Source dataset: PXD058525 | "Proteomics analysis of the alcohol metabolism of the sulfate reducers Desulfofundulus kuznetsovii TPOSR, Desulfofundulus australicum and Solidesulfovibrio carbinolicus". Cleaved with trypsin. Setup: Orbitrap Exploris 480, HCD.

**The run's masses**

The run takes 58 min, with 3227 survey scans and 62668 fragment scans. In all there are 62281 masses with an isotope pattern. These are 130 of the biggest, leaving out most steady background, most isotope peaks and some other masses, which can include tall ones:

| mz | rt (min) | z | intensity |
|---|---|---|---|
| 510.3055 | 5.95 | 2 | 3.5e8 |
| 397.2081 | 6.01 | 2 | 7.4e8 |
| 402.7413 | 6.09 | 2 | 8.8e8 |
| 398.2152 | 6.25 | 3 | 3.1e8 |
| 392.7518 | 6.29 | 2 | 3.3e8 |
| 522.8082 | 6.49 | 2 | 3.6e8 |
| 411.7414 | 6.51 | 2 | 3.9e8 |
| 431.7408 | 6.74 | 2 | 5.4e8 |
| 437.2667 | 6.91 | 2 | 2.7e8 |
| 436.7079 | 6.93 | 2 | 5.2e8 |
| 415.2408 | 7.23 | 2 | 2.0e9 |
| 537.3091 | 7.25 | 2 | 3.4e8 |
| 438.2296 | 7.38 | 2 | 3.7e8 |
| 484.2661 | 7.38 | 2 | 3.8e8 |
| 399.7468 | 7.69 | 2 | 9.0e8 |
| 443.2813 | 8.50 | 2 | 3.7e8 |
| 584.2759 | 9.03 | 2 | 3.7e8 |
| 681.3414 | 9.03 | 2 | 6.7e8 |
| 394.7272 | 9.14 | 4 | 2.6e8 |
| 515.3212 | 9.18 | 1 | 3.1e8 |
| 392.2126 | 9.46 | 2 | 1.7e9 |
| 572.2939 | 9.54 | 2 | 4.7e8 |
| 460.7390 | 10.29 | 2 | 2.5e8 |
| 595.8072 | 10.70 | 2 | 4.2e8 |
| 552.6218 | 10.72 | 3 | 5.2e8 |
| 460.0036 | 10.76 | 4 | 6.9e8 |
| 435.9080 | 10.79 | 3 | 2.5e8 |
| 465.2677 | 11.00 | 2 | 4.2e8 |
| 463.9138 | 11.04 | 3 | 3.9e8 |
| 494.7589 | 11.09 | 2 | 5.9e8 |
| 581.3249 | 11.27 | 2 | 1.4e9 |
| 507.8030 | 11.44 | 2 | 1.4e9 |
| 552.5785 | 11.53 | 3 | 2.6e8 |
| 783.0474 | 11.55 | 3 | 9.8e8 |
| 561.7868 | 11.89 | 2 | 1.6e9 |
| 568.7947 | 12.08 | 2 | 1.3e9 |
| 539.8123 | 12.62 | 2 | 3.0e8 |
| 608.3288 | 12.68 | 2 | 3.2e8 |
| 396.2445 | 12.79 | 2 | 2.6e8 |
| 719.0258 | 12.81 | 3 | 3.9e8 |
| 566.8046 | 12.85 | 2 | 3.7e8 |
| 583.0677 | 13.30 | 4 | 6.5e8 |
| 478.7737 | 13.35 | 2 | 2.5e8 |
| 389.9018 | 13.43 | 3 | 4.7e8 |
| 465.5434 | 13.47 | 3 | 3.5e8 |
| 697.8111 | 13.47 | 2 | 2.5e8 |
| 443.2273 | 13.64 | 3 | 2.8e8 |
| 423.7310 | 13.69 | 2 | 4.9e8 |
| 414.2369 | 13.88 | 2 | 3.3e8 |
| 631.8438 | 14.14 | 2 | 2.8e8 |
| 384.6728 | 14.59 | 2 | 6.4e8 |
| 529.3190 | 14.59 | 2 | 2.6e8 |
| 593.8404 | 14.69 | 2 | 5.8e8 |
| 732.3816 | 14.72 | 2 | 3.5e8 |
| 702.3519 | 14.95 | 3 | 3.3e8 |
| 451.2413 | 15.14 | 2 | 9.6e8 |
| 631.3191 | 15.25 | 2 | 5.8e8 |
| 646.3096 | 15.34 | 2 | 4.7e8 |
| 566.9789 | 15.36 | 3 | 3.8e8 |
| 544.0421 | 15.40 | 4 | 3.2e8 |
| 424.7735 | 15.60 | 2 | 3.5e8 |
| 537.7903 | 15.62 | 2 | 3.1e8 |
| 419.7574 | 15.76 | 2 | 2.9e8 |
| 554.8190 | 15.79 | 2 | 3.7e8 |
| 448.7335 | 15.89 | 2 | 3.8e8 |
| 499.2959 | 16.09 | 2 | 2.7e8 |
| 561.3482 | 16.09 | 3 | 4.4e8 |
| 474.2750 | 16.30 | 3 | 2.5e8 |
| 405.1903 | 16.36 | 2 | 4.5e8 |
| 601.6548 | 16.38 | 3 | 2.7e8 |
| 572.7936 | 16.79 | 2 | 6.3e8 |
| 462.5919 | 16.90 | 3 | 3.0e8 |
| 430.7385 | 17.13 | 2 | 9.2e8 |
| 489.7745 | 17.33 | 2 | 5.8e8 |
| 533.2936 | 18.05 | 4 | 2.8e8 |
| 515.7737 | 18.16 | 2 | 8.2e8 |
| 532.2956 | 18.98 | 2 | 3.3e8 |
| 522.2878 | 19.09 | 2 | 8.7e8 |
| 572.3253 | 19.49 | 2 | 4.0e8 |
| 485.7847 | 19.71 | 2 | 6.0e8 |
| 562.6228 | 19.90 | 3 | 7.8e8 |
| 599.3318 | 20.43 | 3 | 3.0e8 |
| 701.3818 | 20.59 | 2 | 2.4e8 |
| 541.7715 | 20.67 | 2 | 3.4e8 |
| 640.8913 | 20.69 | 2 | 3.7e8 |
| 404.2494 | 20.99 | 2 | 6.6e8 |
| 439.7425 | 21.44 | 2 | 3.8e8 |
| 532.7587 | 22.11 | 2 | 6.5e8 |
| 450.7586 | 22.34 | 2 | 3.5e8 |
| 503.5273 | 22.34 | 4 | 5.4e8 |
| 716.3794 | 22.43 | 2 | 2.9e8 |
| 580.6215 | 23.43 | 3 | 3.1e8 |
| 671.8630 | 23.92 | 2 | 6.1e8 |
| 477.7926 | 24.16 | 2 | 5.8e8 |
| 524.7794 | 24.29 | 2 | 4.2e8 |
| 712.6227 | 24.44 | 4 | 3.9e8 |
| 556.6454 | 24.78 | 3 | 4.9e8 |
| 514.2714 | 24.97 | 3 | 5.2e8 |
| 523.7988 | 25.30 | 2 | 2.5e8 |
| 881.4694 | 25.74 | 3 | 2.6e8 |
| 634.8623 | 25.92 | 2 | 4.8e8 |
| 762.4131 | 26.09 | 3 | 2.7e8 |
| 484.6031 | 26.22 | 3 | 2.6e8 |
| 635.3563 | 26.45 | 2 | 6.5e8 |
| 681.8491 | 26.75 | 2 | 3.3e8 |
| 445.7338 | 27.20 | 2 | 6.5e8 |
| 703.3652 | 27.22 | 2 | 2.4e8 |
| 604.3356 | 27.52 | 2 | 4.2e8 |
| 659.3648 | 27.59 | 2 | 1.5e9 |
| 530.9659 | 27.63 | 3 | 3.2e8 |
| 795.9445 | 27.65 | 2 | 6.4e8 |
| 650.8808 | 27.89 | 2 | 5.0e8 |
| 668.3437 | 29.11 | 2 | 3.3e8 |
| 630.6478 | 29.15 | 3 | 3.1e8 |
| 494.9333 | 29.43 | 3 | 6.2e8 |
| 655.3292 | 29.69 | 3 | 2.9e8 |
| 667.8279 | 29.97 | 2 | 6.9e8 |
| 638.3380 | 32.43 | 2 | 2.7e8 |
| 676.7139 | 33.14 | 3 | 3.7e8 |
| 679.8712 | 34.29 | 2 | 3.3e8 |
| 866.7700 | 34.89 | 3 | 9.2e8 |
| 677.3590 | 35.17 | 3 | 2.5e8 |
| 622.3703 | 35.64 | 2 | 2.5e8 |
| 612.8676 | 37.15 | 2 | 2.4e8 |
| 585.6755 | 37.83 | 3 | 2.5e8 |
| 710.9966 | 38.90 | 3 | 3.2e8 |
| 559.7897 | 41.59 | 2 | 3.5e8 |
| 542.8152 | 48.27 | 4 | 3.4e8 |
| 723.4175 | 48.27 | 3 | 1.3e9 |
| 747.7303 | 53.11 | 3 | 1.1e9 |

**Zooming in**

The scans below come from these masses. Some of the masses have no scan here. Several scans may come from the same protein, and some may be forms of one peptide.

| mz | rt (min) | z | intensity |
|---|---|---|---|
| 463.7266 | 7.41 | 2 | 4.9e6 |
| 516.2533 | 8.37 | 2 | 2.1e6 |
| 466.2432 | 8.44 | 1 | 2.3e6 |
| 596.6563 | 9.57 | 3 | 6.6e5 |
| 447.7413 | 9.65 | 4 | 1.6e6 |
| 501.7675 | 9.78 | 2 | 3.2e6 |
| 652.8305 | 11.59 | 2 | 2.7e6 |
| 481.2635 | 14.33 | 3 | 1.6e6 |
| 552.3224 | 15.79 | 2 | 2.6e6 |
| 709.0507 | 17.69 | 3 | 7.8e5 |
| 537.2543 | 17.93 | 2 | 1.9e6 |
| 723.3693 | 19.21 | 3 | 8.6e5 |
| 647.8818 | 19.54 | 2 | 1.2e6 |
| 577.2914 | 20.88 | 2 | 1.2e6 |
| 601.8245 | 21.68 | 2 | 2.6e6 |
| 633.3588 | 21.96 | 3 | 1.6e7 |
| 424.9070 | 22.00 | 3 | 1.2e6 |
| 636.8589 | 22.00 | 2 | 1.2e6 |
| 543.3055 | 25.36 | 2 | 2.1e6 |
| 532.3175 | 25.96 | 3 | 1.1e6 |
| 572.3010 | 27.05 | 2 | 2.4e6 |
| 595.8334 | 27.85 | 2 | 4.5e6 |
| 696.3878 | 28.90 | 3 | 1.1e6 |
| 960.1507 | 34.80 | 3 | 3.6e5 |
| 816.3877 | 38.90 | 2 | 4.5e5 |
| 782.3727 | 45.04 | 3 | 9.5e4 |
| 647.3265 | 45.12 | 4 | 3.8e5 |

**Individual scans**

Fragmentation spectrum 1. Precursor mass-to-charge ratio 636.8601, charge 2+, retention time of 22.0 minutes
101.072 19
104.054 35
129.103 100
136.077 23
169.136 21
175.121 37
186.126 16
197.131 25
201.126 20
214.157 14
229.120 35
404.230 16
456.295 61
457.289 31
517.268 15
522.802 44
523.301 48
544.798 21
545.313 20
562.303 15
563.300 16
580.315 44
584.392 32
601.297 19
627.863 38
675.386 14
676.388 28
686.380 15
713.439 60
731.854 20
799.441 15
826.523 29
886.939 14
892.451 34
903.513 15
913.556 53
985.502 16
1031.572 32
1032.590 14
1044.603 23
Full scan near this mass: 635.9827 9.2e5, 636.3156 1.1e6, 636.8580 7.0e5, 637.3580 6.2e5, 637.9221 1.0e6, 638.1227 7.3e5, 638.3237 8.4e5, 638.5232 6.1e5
Putative peptide: LDMSLEKPLAR
Confidence in the match: confident, 99%
Runners-up: none in contention
Ions assigned: y4 (456.295) | y6 (713.439) | y8 (913.556) | y9²⁺ isotope (523.301) | y10²⁺ (580.315) | y9²⁺ (522.802) | y1 (175.121) | b2 (229.120) | M immonium (104.054) | y5 (584.392) | y7 (826.523) | y9 (1044.603) | a2 (201.126)

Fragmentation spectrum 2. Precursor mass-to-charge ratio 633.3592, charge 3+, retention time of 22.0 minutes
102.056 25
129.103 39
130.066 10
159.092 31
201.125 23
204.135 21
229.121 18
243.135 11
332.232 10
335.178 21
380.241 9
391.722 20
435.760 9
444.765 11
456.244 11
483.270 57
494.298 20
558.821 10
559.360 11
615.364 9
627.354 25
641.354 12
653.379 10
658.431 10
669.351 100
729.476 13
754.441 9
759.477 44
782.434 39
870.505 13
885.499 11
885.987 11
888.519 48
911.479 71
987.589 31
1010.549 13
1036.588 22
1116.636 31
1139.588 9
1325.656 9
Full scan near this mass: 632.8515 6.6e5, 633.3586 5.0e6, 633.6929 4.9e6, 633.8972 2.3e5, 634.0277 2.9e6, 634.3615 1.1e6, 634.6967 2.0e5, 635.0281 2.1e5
Putative peptide: none found

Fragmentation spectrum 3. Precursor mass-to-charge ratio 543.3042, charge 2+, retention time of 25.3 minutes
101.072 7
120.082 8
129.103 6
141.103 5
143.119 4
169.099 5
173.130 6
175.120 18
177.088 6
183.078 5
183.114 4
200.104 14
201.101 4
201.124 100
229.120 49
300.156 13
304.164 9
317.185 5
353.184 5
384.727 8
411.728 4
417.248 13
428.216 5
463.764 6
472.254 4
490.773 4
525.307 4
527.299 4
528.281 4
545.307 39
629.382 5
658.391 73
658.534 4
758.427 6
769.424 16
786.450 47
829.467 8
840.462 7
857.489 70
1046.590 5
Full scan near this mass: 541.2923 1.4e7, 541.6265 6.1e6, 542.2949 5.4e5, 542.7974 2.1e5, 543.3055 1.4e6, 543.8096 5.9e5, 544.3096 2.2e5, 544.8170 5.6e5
Putative peptide: DLAQLQLER
Confidence in the match: confident, 99%
Runners-up: none in contention
Ions assigned: a2 (201.124) | y5 (658.391) | y7 (857.489) | b2 (229.120) | y6 (786.450) | y4 (545.307) | y1 (175.120) | y6-NH3 (769.424) | internal AQ (200.104) | y3 (417.248) | b3 (300.156) | y2 (304.164) | y6-H2O²⁺ (384.727) | y7-NH3 (840.462) | Q immonium (101.072) | b4 (428.216) | y4-NH3 (528.281) | y4-H2O (527.299)

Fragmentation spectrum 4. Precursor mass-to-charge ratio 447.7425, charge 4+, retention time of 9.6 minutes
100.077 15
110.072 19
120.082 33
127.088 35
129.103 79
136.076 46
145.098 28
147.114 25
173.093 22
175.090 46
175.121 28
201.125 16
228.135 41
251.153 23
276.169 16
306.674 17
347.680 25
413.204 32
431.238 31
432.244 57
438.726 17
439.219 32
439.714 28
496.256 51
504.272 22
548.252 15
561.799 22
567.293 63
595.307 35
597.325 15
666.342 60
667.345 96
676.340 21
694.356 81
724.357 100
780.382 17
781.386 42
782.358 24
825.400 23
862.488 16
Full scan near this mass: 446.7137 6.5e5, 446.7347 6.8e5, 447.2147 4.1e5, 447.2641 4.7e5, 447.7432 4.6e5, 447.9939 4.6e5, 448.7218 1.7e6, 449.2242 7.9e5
Putative peptide: LHASSGTSGKPVVAGYTR
Confidence in the match: fairly confident, 90%
Runners-up: none in contention
Ions assigned: y5 (567.293) | b5 (496.256) | Y immonium (136.076) | internal VAG (228.135) | y1 (175.121) | b2 (251.153) | b12²⁺ (561.799) | H immonium (110.072) | y2 (276.169) | y8 (862.488)

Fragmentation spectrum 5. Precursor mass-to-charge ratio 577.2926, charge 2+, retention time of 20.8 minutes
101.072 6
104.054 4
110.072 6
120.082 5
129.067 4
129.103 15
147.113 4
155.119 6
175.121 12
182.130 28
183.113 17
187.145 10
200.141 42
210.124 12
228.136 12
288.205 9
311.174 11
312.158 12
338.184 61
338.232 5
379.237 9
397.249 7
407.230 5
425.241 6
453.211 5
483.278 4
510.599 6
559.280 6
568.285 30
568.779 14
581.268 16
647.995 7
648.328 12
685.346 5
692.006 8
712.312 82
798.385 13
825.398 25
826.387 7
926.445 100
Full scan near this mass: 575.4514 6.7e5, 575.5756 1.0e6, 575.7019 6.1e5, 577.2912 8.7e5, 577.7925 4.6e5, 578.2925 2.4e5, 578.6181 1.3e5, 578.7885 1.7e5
Putative peptide: QVTIMQDYR
Confidence in the match: confident, 99%
Runners-up: none in contention
Ions assigned: y7 (926.445) | y5 (712.312) | y2 (338.184) | a2 (200.141) | parent-H2O²⁺ (568.285) | y6 (825.398) | y4 (581.268) | parent-NH3²⁺ (568.779) | b7-H2O (798.385) | b2 (228.136) | b3-NH3 (312.158) | y1 (175.121) | b2-H2O (210.124) | b3-H2O (311.174) | a1 (101.072) | b4-NH3 (425.241) | y3 (453.211) | M immonium (104.054)

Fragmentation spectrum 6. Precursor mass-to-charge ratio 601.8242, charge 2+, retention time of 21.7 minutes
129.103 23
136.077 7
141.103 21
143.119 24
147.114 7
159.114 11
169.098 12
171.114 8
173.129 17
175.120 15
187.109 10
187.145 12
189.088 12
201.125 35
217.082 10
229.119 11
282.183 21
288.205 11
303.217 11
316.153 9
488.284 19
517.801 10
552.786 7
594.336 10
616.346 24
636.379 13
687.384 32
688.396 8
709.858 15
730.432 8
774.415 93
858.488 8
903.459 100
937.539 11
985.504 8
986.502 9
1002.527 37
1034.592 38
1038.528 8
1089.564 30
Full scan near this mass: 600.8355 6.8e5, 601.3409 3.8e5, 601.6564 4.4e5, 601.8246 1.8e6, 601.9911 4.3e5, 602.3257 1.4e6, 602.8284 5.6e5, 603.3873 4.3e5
Putative peptide: LSVESAQAELR
Confidence in the match: confident, 99%
Runners-up: none in contention
Ions assigned: y8 (903.459) | y7 (774.415) | y9 (1002.527) | b2 (201.125) | y6 (687.384) | y10 (1089.564) | y5 (616.346) | b3-H2O (282.183) | y4 (488.284) | a2 (173.129) | y1 (175.120) | internal SV-H2O (169.098) | internal ES-CO (189.088) | y2 (288.205) | internal SV-CO (159.114) | internal VE (229.119) | internal SV (187.109) | internal ES (217.082) | y9-NH3 isotope (986.502) | internal SVE (316.153) | y9-NH3 (985.504)

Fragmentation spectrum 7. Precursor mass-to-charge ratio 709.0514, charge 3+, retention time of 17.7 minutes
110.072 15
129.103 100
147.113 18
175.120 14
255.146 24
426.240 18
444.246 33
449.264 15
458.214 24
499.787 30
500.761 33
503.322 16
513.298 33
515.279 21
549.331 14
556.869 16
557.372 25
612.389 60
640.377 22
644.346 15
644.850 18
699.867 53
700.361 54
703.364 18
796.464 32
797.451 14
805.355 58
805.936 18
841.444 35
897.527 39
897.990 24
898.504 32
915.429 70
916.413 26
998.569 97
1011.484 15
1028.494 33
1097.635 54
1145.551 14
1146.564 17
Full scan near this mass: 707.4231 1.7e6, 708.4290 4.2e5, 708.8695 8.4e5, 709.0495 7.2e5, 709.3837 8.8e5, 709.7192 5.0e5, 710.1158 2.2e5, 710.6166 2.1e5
Putative peptide: SDKLANGDNIVTTGVHKLDK
Confidence in the match: confident, 99%
Runners-up: none in contention
Ions assigned: y1-H2O (129.103) | y9 (998.569) | b9 (915.429) | y10 (1097.635) | y8 (897.527) | y16²⁺ (841.444) | b10 (1028.494) | b4 (444.246) | y7 (796.464) | y9²⁺ (499.787) | y17²⁺ (897.990) | b9²⁺ (458.214) | y5 (640.377) | b5 (515.279) | parent-NH3³⁺ (703.364) | b4-H2O (426.240) | y1 (147.113) | y15²⁺ (805.936) | y4 (503.322) | H immonium (110.072) | b10-NH3 (1011.484) | y8²⁺ (449.264)

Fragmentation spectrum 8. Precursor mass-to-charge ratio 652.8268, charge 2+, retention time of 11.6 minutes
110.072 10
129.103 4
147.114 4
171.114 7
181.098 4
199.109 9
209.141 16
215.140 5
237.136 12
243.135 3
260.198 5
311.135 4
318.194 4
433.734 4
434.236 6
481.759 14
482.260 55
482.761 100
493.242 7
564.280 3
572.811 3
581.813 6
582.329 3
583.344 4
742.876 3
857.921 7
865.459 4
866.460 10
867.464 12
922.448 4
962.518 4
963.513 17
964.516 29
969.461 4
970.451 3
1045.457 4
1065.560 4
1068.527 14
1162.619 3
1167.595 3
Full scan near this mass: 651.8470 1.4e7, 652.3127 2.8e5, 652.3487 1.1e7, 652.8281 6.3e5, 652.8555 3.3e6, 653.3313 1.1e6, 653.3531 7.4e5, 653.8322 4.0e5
Putative peptide: HVVSQSEYDLK
Confidence in the match: fairly confident, 90%
Runners-up: none in contention
Ions assigned: a2 (209.141) | y9 (1068.527) | b2 (237.136) | H immonium (110.072) | y2 (260.198) | y1 (147.114) | y8 (969.461) | y1-H2O (129.103) | b9 (1045.457) | b3-H2O (318.194) | y10 (1167.595)

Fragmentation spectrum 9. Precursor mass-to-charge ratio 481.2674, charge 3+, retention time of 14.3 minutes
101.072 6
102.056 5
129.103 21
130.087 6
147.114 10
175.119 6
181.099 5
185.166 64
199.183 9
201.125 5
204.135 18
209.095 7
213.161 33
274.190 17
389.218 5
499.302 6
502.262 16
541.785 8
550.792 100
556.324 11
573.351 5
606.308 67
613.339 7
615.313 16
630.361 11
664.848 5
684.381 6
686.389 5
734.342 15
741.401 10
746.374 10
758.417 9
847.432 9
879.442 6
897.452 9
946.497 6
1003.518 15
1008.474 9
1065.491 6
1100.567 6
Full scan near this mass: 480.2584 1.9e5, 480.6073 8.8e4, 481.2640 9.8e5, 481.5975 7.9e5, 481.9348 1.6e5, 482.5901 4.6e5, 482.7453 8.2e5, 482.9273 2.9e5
Putative peptide: LVEPGSLARGEEGK
Confidence in the match: fairly confident, 90%
Runners-up: none in contention
Ions assigned: y11²⁺ (550.792) | y12-H2O²⁺ (606.308) | a2 (185.166) | b2 (213.161) | y1-H2O (129.103) | y2 (204.135) | y10²⁺ (502.262) | y12²⁺ (615.313) | y10 (1003.518) | y7 (746.374) | y1 (147.114) | y11-H2O²⁺ (541.785) | y1-NH3 (130.087) | y11 (1100.567) | y9 (946.497) | y13²⁺ (664.848) | E immonium (102.056) | internal SL (201.125)

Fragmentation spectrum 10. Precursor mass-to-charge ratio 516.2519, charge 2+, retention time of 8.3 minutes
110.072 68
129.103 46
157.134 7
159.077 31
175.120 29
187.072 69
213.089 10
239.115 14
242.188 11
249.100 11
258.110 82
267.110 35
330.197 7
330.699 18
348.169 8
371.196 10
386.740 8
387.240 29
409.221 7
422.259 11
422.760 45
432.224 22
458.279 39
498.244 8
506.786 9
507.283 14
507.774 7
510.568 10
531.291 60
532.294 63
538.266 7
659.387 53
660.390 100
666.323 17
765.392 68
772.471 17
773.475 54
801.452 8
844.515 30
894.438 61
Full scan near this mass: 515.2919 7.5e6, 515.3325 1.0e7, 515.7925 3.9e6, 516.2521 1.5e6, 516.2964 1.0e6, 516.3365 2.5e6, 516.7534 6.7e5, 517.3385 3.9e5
Putative peptide: HEVQESFR
Confidence in the match: confident, 99%
Runners-up: none in contention
Ions assigned: y6 (765.392) | H immonium (110.072) | y7 (894.438) | b2 (267.110) | y1 (175.120) | y5 (666.323) | a2 (239.115) | b2-H2O (249.100) | b3-H2O (348.169) | y3 (409.221) | y4 (538.266)
Looks chimeric with: DAALKVQER, 2+, precursor 515.29. Ions: b2 (187.072) | b3 (258.110) | b4 (371.196) | y3 (432.224) | y4 (531.291) | y5 (659.387) | y6 (772.471)

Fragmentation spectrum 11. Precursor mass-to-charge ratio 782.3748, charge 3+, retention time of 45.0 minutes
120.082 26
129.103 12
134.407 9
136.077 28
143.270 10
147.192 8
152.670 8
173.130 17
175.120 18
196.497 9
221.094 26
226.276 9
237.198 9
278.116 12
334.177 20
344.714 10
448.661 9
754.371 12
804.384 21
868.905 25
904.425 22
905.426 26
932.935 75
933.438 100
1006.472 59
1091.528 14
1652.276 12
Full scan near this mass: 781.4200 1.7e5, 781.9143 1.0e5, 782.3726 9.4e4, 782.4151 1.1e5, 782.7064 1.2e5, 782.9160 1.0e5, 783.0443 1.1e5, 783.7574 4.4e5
Putative peptide: YGLFGAETWTEAMREAIEDR
Confidence in the match: fairly confident, 90%
Runners-up: none in contention
Ions assigned: y16²⁺ isotope (933.438) | y16²⁺ (932.935) | y17²⁺ (1006.472) | Y immonium (136.077) | F immonium (120.082) | b2 (221.094) | y14²⁺ (868.905) | y15²⁺ (904.425) | y13²⁺ (804.384) | b3 (334.177) | y1 (175.120) | y19²⁺ (1091.528)

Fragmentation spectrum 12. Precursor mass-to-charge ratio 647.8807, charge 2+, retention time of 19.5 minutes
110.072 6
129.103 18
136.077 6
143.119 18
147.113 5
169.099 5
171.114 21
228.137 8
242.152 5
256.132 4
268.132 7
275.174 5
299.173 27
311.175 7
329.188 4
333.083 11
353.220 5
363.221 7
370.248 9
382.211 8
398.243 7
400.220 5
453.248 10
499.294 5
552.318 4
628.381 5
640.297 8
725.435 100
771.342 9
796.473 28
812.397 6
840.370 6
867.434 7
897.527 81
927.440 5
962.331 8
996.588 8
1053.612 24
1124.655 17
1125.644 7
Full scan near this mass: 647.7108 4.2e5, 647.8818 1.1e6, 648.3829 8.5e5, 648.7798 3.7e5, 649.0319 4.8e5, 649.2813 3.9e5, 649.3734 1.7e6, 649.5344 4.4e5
Putative peptide: AVAGVTAPGVVTPR
Confidence in the match: confident, 99%
Runners-up: none in contention
Ions assigned: y7 (725.435) | y9 (897.527) | y8 (796.473) | b4 (299.173) | y11 (1053.612) | b2 (171.114) | a2 (143.119) | y12 (1124.655) | a5 (370.248) | internal VAG (228.137) | y10 (996.588) | b5 (398.243) | y7²⁺ (363.221) | y6 (628.381) | internal PGVV (353.220) | b6 (499.294) | internal AP (169.099) | b3 (242.152) | b7-H2O (552.318)

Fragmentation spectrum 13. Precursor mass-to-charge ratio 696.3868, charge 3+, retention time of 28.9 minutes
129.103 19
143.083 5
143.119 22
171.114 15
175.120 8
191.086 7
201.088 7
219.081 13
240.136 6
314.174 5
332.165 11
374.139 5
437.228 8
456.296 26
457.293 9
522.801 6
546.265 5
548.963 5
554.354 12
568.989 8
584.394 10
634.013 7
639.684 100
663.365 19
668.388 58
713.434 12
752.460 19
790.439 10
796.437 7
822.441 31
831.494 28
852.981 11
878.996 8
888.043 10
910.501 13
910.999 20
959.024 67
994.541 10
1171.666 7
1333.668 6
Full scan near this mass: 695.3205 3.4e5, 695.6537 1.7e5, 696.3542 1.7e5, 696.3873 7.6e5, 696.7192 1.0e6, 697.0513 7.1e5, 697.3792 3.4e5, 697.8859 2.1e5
Against scan 1, this peptide measures about 814.43 Da heavier. Recurring here: that scan's y1, y4, y5, y6 and y9²⁺.
Putative peptide: VAPDIYRLDMSLEKPLAR
Confidence in the match: confident, 99%
Runners-up: none in contention
Ions assigned: y16³⁺ (639.684) | y16²⁺ (959.024) | y4 (456.296) | a2 (143.119) | y15²⁺ isotope (910.999) | y17³⁺ (663.365) | b2 (171.114) | y15²⁺ (910.501) | y6 (713.434) | internal MSL (332.165) | y14²⁺ (852.981) | y5 (584.394) | y17²⁺ (994.541) | y1 (175.120) | y13²⁺ (796.437) | y9²⁺ (522.801)

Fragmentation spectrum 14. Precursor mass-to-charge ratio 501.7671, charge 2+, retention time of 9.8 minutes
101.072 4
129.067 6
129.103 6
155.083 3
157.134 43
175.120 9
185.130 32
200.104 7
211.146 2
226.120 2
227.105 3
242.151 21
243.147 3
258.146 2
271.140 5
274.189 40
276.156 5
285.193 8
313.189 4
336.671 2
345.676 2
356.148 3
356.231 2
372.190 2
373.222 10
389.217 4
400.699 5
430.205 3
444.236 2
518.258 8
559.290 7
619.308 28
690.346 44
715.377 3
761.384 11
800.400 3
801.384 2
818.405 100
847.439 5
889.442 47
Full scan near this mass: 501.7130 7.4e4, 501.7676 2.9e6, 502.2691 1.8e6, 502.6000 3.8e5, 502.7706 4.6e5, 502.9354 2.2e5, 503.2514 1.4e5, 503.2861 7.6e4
Putative peptide: LAGAATEDVR
Confidence in the match: confident, 99%
Runners-up: none in contention
Ions assigned: y8 (818.405) | y9 (889.442) | y6 (690.346) | a2 (157.134) | y2 (274.189) | b2 (185.130) | y5 (619.308) | b3 (242.151) | y7 (761.384) | y1 (175.120) | y4 (518.258) | a4 (285.193) | internal AGA (200.104) | internal AG (129.067) | internal AGAA (271.140) | y8-H2O²⁺ (400.699) | b4 (313.189) | internal AG-CO (101.072) | y3 (389.217) | y8-H2O (800.400) | y6-H2O²⁺ (336.671) | y8-NH3 (801.384) | y3-NH3 (372.190) | y6²⁺ (345.676)
Looks chimeric with: KKGFEEAGVADPTR, 3+, precursor 502.27. Ions: y3 (373.222) | y5 (559.290) | y7 (715.377) | b8 (847.439)

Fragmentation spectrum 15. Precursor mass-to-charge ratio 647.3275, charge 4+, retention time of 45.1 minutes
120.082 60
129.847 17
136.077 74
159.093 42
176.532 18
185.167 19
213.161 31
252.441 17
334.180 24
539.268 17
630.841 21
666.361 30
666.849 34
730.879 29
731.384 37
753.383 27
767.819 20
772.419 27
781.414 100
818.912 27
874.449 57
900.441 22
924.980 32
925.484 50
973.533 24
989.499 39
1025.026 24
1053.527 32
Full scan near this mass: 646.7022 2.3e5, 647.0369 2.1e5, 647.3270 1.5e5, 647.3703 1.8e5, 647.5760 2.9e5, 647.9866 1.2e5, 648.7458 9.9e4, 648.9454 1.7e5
Compared with scan 11, the neutral mass is about 241.18 Da heavier. Shared peaks include scan 11's b3. Moved by the same mass, divided by the ion's charge: that scan's y13²⁺ to 924.980 (y15²⁺ here), y14²⁺ to 989.499 (y16²⁺ here), y15²⁺ to 1025.026 (y17²⁺ here), y16²⁺ to 1053.527 (y18²⁺ here).
Putative peptide: YGLFGAETWTEAMREAIEDRLK
Confidence in the match: confident, 99%
Runners-up: none in contention
Ions assigned: y13²⁺ (781.414) | Y immonium (136.077) | F immonium (120.082) | y14²⁺ (874.449) | y15²⁺ isotope (925.484) | W immonium (159.093) | y16²⁺ (989.499) | y12²⁺ isotope (731.384) | y18²⁺ (1053.527) | y15²⁺ (924.980) | y11²⁺ (666.361) | y12²⁺ (730.879) | y13-H2O²⁺ (772.419) | b3 (334.180) | y8 (973.533) | y17²⁺ (1025.026) | y10²⁺ (630.841)

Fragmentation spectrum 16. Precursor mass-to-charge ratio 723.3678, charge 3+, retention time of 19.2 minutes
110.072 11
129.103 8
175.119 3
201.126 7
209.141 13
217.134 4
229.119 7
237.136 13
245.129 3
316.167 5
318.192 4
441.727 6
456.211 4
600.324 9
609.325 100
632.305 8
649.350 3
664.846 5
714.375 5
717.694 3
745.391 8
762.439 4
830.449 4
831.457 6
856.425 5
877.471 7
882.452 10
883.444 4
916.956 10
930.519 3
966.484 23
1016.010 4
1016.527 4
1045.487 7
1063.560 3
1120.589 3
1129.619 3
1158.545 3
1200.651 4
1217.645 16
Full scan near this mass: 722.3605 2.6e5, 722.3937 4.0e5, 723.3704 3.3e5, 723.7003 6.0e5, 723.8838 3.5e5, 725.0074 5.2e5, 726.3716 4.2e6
Putative peptide: HVVSQSEYDLKHLAADEAR
Confidence in the match: fairly confident, 90%
Runners-up: none in contention
Ions assigned: y17²⁺ (966.484) | a2 (209.141) | b2 (237.136) | H immonium (110.072) | y8 (882.452) | y16²⁺ (916.956) | y6 (632.305) | y7 (745.391) | y8²⁺ (441.727) | y18²⁺ (1016.010) | b3-H2O (318.192) | b10 (1158.545) | y1 (175.119) | parent-NH3³⁺ (717.694)

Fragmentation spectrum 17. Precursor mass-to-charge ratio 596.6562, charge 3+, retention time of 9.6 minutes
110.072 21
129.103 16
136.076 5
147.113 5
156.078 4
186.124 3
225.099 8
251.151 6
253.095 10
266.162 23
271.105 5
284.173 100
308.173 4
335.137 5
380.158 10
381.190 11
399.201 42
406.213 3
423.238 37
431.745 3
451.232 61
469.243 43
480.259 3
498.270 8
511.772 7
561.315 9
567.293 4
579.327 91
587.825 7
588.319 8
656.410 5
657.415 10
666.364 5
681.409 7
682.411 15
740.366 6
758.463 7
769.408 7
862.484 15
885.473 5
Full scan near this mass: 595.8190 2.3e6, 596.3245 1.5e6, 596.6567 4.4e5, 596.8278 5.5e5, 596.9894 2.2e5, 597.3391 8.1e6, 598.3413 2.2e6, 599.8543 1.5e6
Same neutral mass as scan 4, in a different charge state and at about the same time. Recurring here: scan 4's b2, y5 and y8.
Putative peptide: LHASSGTSGKPVVAGYTR
Confidence in the match: tentative, 60%
Runners-up: none in contention
Ions assigned: H immonium (110.072) | y8 (862.484) | y16²⁺ (769.408) | b2 (251.151) | Y immonium (136.076) | y6 (666.364) | y5 (567.293) | y8²⁺ (431.745)

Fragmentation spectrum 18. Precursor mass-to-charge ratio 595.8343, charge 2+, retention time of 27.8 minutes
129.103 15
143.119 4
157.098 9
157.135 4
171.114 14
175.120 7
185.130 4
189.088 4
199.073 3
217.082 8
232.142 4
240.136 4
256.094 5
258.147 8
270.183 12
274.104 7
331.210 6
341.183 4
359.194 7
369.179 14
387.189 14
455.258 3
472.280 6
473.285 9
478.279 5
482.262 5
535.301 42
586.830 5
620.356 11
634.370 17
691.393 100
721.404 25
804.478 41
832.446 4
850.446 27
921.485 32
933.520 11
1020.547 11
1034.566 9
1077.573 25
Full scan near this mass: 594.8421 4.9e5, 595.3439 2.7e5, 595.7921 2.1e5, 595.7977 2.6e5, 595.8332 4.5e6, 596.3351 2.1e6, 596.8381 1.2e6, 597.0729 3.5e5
Putative peptide: LGSELGVGFGVR
Confidence in the match: confident, 99%
Runners-up: none in contention
Ions assigned: y7 (691.393) | y5 (535.301) | y8 (804.478) | y11 (1077.573) | y6 (634.370) | internal GV-CO (129.103) | b4-H2O (369.179) | b2 (171.114) | b4 (387.189) | internal LGV (270.183) | y9 (933.520) | y10 (1020.547) | internal GV (157.098) | internal SE (217.082) | b3 (258.147) | a4 (359.194) | internal GSE (274.104) | y1 (175.120) | y3 (331.210) | internal GSE-H2O (256.094) | y4 (478.279) | b5-H2O (482.262) | parent-H2O²⁺ (586.830) | a2 (143.119) | b3-H2O (240.136) | internal SE-CO (189.088) | internal SE-H2O (199.073)

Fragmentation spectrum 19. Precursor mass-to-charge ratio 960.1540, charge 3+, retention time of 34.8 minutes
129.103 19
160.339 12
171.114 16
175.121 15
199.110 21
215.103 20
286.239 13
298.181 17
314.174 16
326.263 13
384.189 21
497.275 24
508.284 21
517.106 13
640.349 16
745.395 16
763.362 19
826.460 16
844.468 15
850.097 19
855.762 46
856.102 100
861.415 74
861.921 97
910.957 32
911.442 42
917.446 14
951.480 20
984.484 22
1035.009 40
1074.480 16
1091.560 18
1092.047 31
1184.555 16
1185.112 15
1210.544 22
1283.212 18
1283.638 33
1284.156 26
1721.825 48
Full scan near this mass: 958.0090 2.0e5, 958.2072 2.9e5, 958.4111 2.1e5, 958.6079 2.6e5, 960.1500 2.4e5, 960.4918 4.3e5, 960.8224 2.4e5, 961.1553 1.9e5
Putative peptide: VDVPTGQLTFVPVTVDHYTEGDAYVR
Confidence in the match: fairly confident, 90%
Runners-up: none in contention
Ions assigned: y23³⁺ isotope (856.102) | y15²⁺ isotope (861.921) | y15²⁺ (861.415) | y15 (1721.825) | y23³⁺ (855.762) | y18²⁺ (1035.009) | y16²⁺ (910.957) | internal PTGQL (497.275) | y10 (1210.544) | y17²⁺ (984.484) | internal PTGQ (384.189) | y4 (508.284) | b2 (215.103) | y13²⁺ (763.362) | y19²⁺ (1091.560) | internal VPT (298.181) | b3 (314.174) | y1 (175.121)

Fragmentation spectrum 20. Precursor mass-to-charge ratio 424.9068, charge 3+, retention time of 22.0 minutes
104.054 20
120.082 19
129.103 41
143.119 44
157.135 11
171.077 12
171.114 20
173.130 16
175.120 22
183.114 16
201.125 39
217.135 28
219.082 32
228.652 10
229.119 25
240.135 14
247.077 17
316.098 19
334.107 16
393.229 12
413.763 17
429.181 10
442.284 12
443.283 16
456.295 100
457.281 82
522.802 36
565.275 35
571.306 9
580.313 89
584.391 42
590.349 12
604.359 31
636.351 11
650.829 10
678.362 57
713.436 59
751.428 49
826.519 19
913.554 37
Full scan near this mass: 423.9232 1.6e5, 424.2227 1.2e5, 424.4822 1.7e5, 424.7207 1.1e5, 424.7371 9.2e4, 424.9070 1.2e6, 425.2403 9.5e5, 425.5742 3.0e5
The same neutral mass as scan 1, at another charge and at about the same time. The peaks in common include that scan's y1, y4, y5, y6, y7, y8, y9²⁺ and y10²⁺.
Putative peptide: LDMSLEKPLAR
Confidence in the match: confident, 99%
Runners-up: none in contention
Ions assigned: y4 (456.295) | y10²⁺ (580.313) | y8²⁺ (457.281) | y6 (713.436) | y5 (584.391) | a2 (201.125) | y8 (913.554) | y9²⁺ (522.802) | internal MS (219.082) | b2 (229.119) | y1 (175.120) | M immonium (104.054) | internal DMS-H2O (316.098) | y7 (826.519) | internal DM (247.077) | y7²⁺ (413.763) | internal DMS (334.107) | b4-H2O (429.181) | y4²⁺ (228.652) | y10-H2O²⁺ (571.306)

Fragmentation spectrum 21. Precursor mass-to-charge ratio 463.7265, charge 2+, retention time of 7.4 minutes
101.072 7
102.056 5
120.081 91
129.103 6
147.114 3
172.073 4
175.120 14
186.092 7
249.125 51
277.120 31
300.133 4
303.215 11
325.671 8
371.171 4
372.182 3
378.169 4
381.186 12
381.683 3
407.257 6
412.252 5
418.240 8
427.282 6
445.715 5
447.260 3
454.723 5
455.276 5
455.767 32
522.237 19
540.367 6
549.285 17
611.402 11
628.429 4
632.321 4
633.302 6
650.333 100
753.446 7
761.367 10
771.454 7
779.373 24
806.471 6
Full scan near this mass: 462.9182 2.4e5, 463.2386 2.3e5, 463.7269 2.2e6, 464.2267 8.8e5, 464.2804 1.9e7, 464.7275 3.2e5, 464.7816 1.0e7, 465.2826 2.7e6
Putative peptide: FETMDRK
Confidence in the match: confident, 99%
Runners-up: none in contention
Ions assigned: y5 (650.333) | F immonium (120.081) | a2 (249.125) | b2 (277.120) | y6 (779.373) | y4 (549.285) | y6-H2O²⁺ (381.186) | y2 (303.215) | y6-H2O (761.367) | y5²⁺ (325.671) | y3 (418.240) | y5-NH3 (633.302) | y1-H2O (129.103) | E immonium (102.056) | parent-H2O²⁺ (454.723) | y5-H2O (632.321) | b3 (378.169) | y1 (147.114) | y6-NH3²⁺ (381.683)
Looks chimeric with: NGQAILRR, 2+, precursor 464.28. Ions: b2 (172.073) | y1 (175.120) | b3 (300.133) | b4 (371.171) | y5 (628.429) | b7 (753.446)

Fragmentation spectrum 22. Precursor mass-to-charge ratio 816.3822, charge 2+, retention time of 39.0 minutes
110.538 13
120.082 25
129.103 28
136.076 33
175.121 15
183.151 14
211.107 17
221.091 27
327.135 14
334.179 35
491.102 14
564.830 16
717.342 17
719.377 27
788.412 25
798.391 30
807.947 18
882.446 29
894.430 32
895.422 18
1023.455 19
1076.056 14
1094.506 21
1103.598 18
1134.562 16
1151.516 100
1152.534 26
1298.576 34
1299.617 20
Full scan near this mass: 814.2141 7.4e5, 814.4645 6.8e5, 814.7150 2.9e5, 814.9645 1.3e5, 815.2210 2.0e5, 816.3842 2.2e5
Against scan 11, the neutral mass is about 713.35 Da lighter. Shared peaks include that scan's b2, b3 and y1.
Putative peptide: YGLFGAETWTEAMR
Confidence in the match: confident, 99%
Runners-up: none in contention
Ions assigned: y10 (1151.516) | b3 (334.179) | y11 (1298.576) | Y immonium (136.076) | y7 (894.430) | b2 (221.091) | F immonium (120.082) | y9 (1094.506) | y8 (1023.455) | y1 (175.121)

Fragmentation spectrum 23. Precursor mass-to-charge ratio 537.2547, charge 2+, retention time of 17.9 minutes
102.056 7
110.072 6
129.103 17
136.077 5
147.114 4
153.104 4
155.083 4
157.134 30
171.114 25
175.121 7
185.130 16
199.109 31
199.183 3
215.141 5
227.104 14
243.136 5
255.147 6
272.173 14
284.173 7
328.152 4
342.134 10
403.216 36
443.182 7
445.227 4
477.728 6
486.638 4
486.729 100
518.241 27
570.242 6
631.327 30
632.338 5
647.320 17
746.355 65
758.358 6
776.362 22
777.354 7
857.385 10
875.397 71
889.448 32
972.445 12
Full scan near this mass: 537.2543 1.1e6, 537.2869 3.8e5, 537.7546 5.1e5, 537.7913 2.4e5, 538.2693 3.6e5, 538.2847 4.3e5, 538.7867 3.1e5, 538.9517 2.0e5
Putative peptide: TPEDLDMPR
Confidence in the match: confident, 99%
Runners-up: none in contention
Ions assigned: y8²⁺ (486.729) | y7 (875.397) | y6 (746.355) | y3 (403.216) | b2 (199.109) | y5 (631.327) | y4 (518.241) | a2 (171.114) | internal PE (227.104) | y2 (272.173) | y8 (972.445) | y7-H2O (857.385) | internal PED (342.134) | E immonium (102.056) | y1 (175.121) | b4 (443.182) | y8-H2O²⁺ (477.728) | internal PEDLD (570.242) | y2-NH3 (255.147) | b3 (328.152)

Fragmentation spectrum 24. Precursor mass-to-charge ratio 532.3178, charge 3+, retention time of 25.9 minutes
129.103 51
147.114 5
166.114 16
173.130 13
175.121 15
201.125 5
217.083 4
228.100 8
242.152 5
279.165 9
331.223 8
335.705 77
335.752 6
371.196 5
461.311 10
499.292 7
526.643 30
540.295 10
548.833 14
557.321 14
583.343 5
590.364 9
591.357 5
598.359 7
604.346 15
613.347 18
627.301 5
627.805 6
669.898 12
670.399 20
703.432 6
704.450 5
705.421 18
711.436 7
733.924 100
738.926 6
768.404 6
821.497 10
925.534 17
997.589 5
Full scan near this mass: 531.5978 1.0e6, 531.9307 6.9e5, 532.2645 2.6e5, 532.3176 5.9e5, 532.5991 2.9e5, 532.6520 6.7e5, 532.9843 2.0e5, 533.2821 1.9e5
Putative peptide: KGALEVLVDIPERR
Confidence in the match: confident, 99%
Runners-up: none in contention
Ions assigned: y13²⁺ (733.924) | y5²⁺ (335.705) | parent-NH3³⁺ (526.643) | y5 (670.399) | y12²⁺ (705.421) | y10²⁺ (613.347) | b9 (925.534) | y2²⁺ (166.114) | y10-H2O²⁺ (604.346) | y1 (175.121) | y4 (557.321) | y9²⁺ (548.833) | y11²⁺ (669.898) | y4-NH3 (540.295) | y4²⁺ (279.165) | y2 (331.223) | b5 (499.292) | b6 (598.359) | b7 (711.436) | y6-NH3 (768.404) | y8 (997.589) | internal GALE (371.196) | internal GAL (242.152)

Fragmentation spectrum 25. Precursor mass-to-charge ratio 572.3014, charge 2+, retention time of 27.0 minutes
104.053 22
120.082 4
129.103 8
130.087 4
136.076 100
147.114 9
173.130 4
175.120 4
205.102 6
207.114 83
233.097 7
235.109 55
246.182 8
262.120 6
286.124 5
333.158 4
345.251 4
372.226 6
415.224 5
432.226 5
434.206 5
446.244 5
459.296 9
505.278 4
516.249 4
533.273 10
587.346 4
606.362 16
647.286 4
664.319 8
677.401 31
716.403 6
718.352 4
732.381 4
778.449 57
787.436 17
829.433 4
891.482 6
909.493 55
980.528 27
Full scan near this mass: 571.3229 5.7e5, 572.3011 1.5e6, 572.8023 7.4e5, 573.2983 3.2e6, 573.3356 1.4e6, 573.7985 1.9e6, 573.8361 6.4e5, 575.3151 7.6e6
Putative peptide: YAMTAFNVVK
Confidence in the match: confident, 99%
Runners-up: none in contention
Ions assigned: Y immonium (136.076) | a2 (207.114) | y7 (778.449) | b2 (235.109) | y8 (909.493) | y6 (677.401) | y9 (980.528) | M immonium (104.053) | y5 (606.362) | y4 (459.296) | y1 (147.114) | y1-H2O (129.103) | y2 (246.182) | internal MT (233.097) | y8-H2O (891.482) | internal FN (262.120) | internal MT-CO (205.102) | internal AFNV (432.226) | internal TAFN (434.206) | y8-H2O²⁺ (446.244) | F immonium (120.082) | internal AFN (333.158) | y3 (345.251) | y1-NH3 (130.087)

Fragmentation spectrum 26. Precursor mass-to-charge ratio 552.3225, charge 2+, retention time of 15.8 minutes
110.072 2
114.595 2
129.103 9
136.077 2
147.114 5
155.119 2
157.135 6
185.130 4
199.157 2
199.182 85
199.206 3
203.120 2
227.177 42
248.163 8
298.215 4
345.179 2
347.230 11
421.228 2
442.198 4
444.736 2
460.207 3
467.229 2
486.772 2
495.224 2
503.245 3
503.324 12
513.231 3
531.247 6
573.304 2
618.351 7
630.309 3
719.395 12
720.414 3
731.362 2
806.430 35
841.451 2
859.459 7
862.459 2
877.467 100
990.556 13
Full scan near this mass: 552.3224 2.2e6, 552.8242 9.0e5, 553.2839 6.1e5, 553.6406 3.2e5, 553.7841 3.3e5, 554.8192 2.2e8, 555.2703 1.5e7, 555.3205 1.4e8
Putative peptide: LLASTDGVVTK
Confidence in the match: confident, 99%
Runners-up: none in contention
Ions assigned: y9 (877.467) | a2 (199.182) | b2 (227.177) | y8 (806.430) | y10 (990.556) | y5 (503.324) | y7 (719.395) | y3 (347.230) | y1-H2O (129.103) | y2 (248.163) | y9-H2O (859.459) | y6 (618.351) | internal LA-CO (157.135) | y1 (147.114) | b3 (298.215) | internal LA (185.130) | y10-H2O²⁺ (486.772)

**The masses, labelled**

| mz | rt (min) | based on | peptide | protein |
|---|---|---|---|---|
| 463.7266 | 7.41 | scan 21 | FETMDRK | Phenylacetate-coenzyme A ligase (A0A4P6HKR9) |
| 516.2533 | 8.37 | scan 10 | HEVQESFR | Efflux RND transporter periplasmic adaptor subunit (A0A4P6HQ36) |
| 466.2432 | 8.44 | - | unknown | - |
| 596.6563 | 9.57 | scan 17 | LHASSGTSGKPVVAGYTR (uncertain) | Phenylacetate-coenzyme A ligase (A0A4P6HKR9), if the peptide is right |
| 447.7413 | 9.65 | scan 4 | LHASSGTSGKPVVAGYTR | Phenylacetate-coenzyme A ligase (A0A4P6HKR9) |
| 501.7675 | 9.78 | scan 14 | LAGAATEDVR | Efflux RND transporter periplasmic adaptor subunit (A0A4P6HQ36) |
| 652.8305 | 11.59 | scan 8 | HVVSQSEYDLK | Efflux RND transporter periplasmic adaptor subunit (A0A4P6HQ36) |
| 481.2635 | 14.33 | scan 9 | LVEPGSLARGEEGK | Phenylacetate-coenzyme A ligase (A0A4P6HKR9) |
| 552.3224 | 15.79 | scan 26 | LLASTDGVVTK | Efflux RND transporter periplasmic adaptor subunit (A0A4P6HQ36) |
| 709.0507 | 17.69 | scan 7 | SDKLANGDNIVTTGVHKLDK | Efflux RND transporter periplasmic adaptor subunit (A0A4P6HQ36) |
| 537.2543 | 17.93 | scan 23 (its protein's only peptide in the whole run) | TPEDLDMPR | TetR/AcrR family transcriptional regulator (A0A4P6HLN7) (rests on one peptide) |
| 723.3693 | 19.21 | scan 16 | HVVSQSEYDLKHLAADEAR | Efflux RND transporter periplasmic adaptor subunit (A0A4P6HQ36) |
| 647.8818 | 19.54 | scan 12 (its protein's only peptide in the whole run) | AVAGVTAPGVVTPR | cas5e (rests on one peptide) |
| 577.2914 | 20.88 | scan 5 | QVTIMQDYR | Phenylacetate-coenzyme A ligase (A0A4P6HKR9) |
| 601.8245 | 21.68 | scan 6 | LSVESAQAELR | Efflux RND transporter periplasmic adaptor subunit (A0A4P6HQ36) |
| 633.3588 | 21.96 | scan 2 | unknown | - |
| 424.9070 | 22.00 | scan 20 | LDMSLEKPLAR | Uncharacterized protein (A0A4P6HN55) |
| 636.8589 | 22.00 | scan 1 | LDMSLEKPLAR | Uncharacterized protein (A0A4P6HN55) |
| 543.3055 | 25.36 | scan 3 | DLAQLQLER | Phenylacetate-coenzyme A ligase (A0A4P6HKR9) |
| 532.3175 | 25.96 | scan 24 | KGALEVLVDIPERR | Efflux RND transporter periplasmic adaptor subunit (A0A4P6HQ36) |
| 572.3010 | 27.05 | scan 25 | YAMTAFNVVK | Uncharacterized protein (A0A4P6HN55) |
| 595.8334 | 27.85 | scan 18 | LGSELGVGFGVR | Phenylacetate-coenzyme A ligase (A0A4P6HKR9) |
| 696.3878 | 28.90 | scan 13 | VAPDIYRLDMSLEKPLAR | Uncharacterized protein (A0A4P6HN55) |
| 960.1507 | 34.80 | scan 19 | VDVPTGQLTFVPVTVDHYTEGDAYVR | Efflux RND transporter periplasmic adaptor subunit (A0A4P6HQ36) |
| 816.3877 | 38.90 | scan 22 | YGLFGAETWTEAMR | Phenylacetate-coenzyme A ligase (A0A4P6HKR9) |
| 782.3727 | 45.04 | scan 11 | YGLFGAETWTEAMREAIEDR | Phenylacetate-coenzyme A ligase (A0A4P6HKR9) |
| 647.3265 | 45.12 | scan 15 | YGLFGAETWTEAMREAIEDRLK | Phenylacetate-coenzyme A ligase (A0A4P6HKR9) |

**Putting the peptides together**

- Scans 1, 13, 20 and 25: 3 peptides of Uncharacterized protein (C3Y92_16120, A0A4P6HN55, Solidesulfovibrio carbinolicus). These scans cover residues 74-101 of its 184 residues.
- Scans 3, 4, 5, 9, 11, 15, 18, 21 and 22: 9 peptides of Phenylacetate-coenzyme A ligase (C3Y92_04285, A0A4P6HKR9, Solidesulfovibrio carbinolicus). These scans cover residues 9-24, 89-106, 168-176, 208-229 and 400-425 of its 439 residues. Scan 17 may belong here too.
- Scans 6, 7, 8, 10, 14, 16, 19, 24 and 26: 9 peptides of Efflux RND transporter periplasmic adaptor subunit (C3Y92_16865, A0A4P6HQ36, Solidesulfovibrio carbinolicus). These scans cover residues 70-77, 109-119, 142-160, 182-192, 213-226, 316-361 and 367-376 of its 376 residues.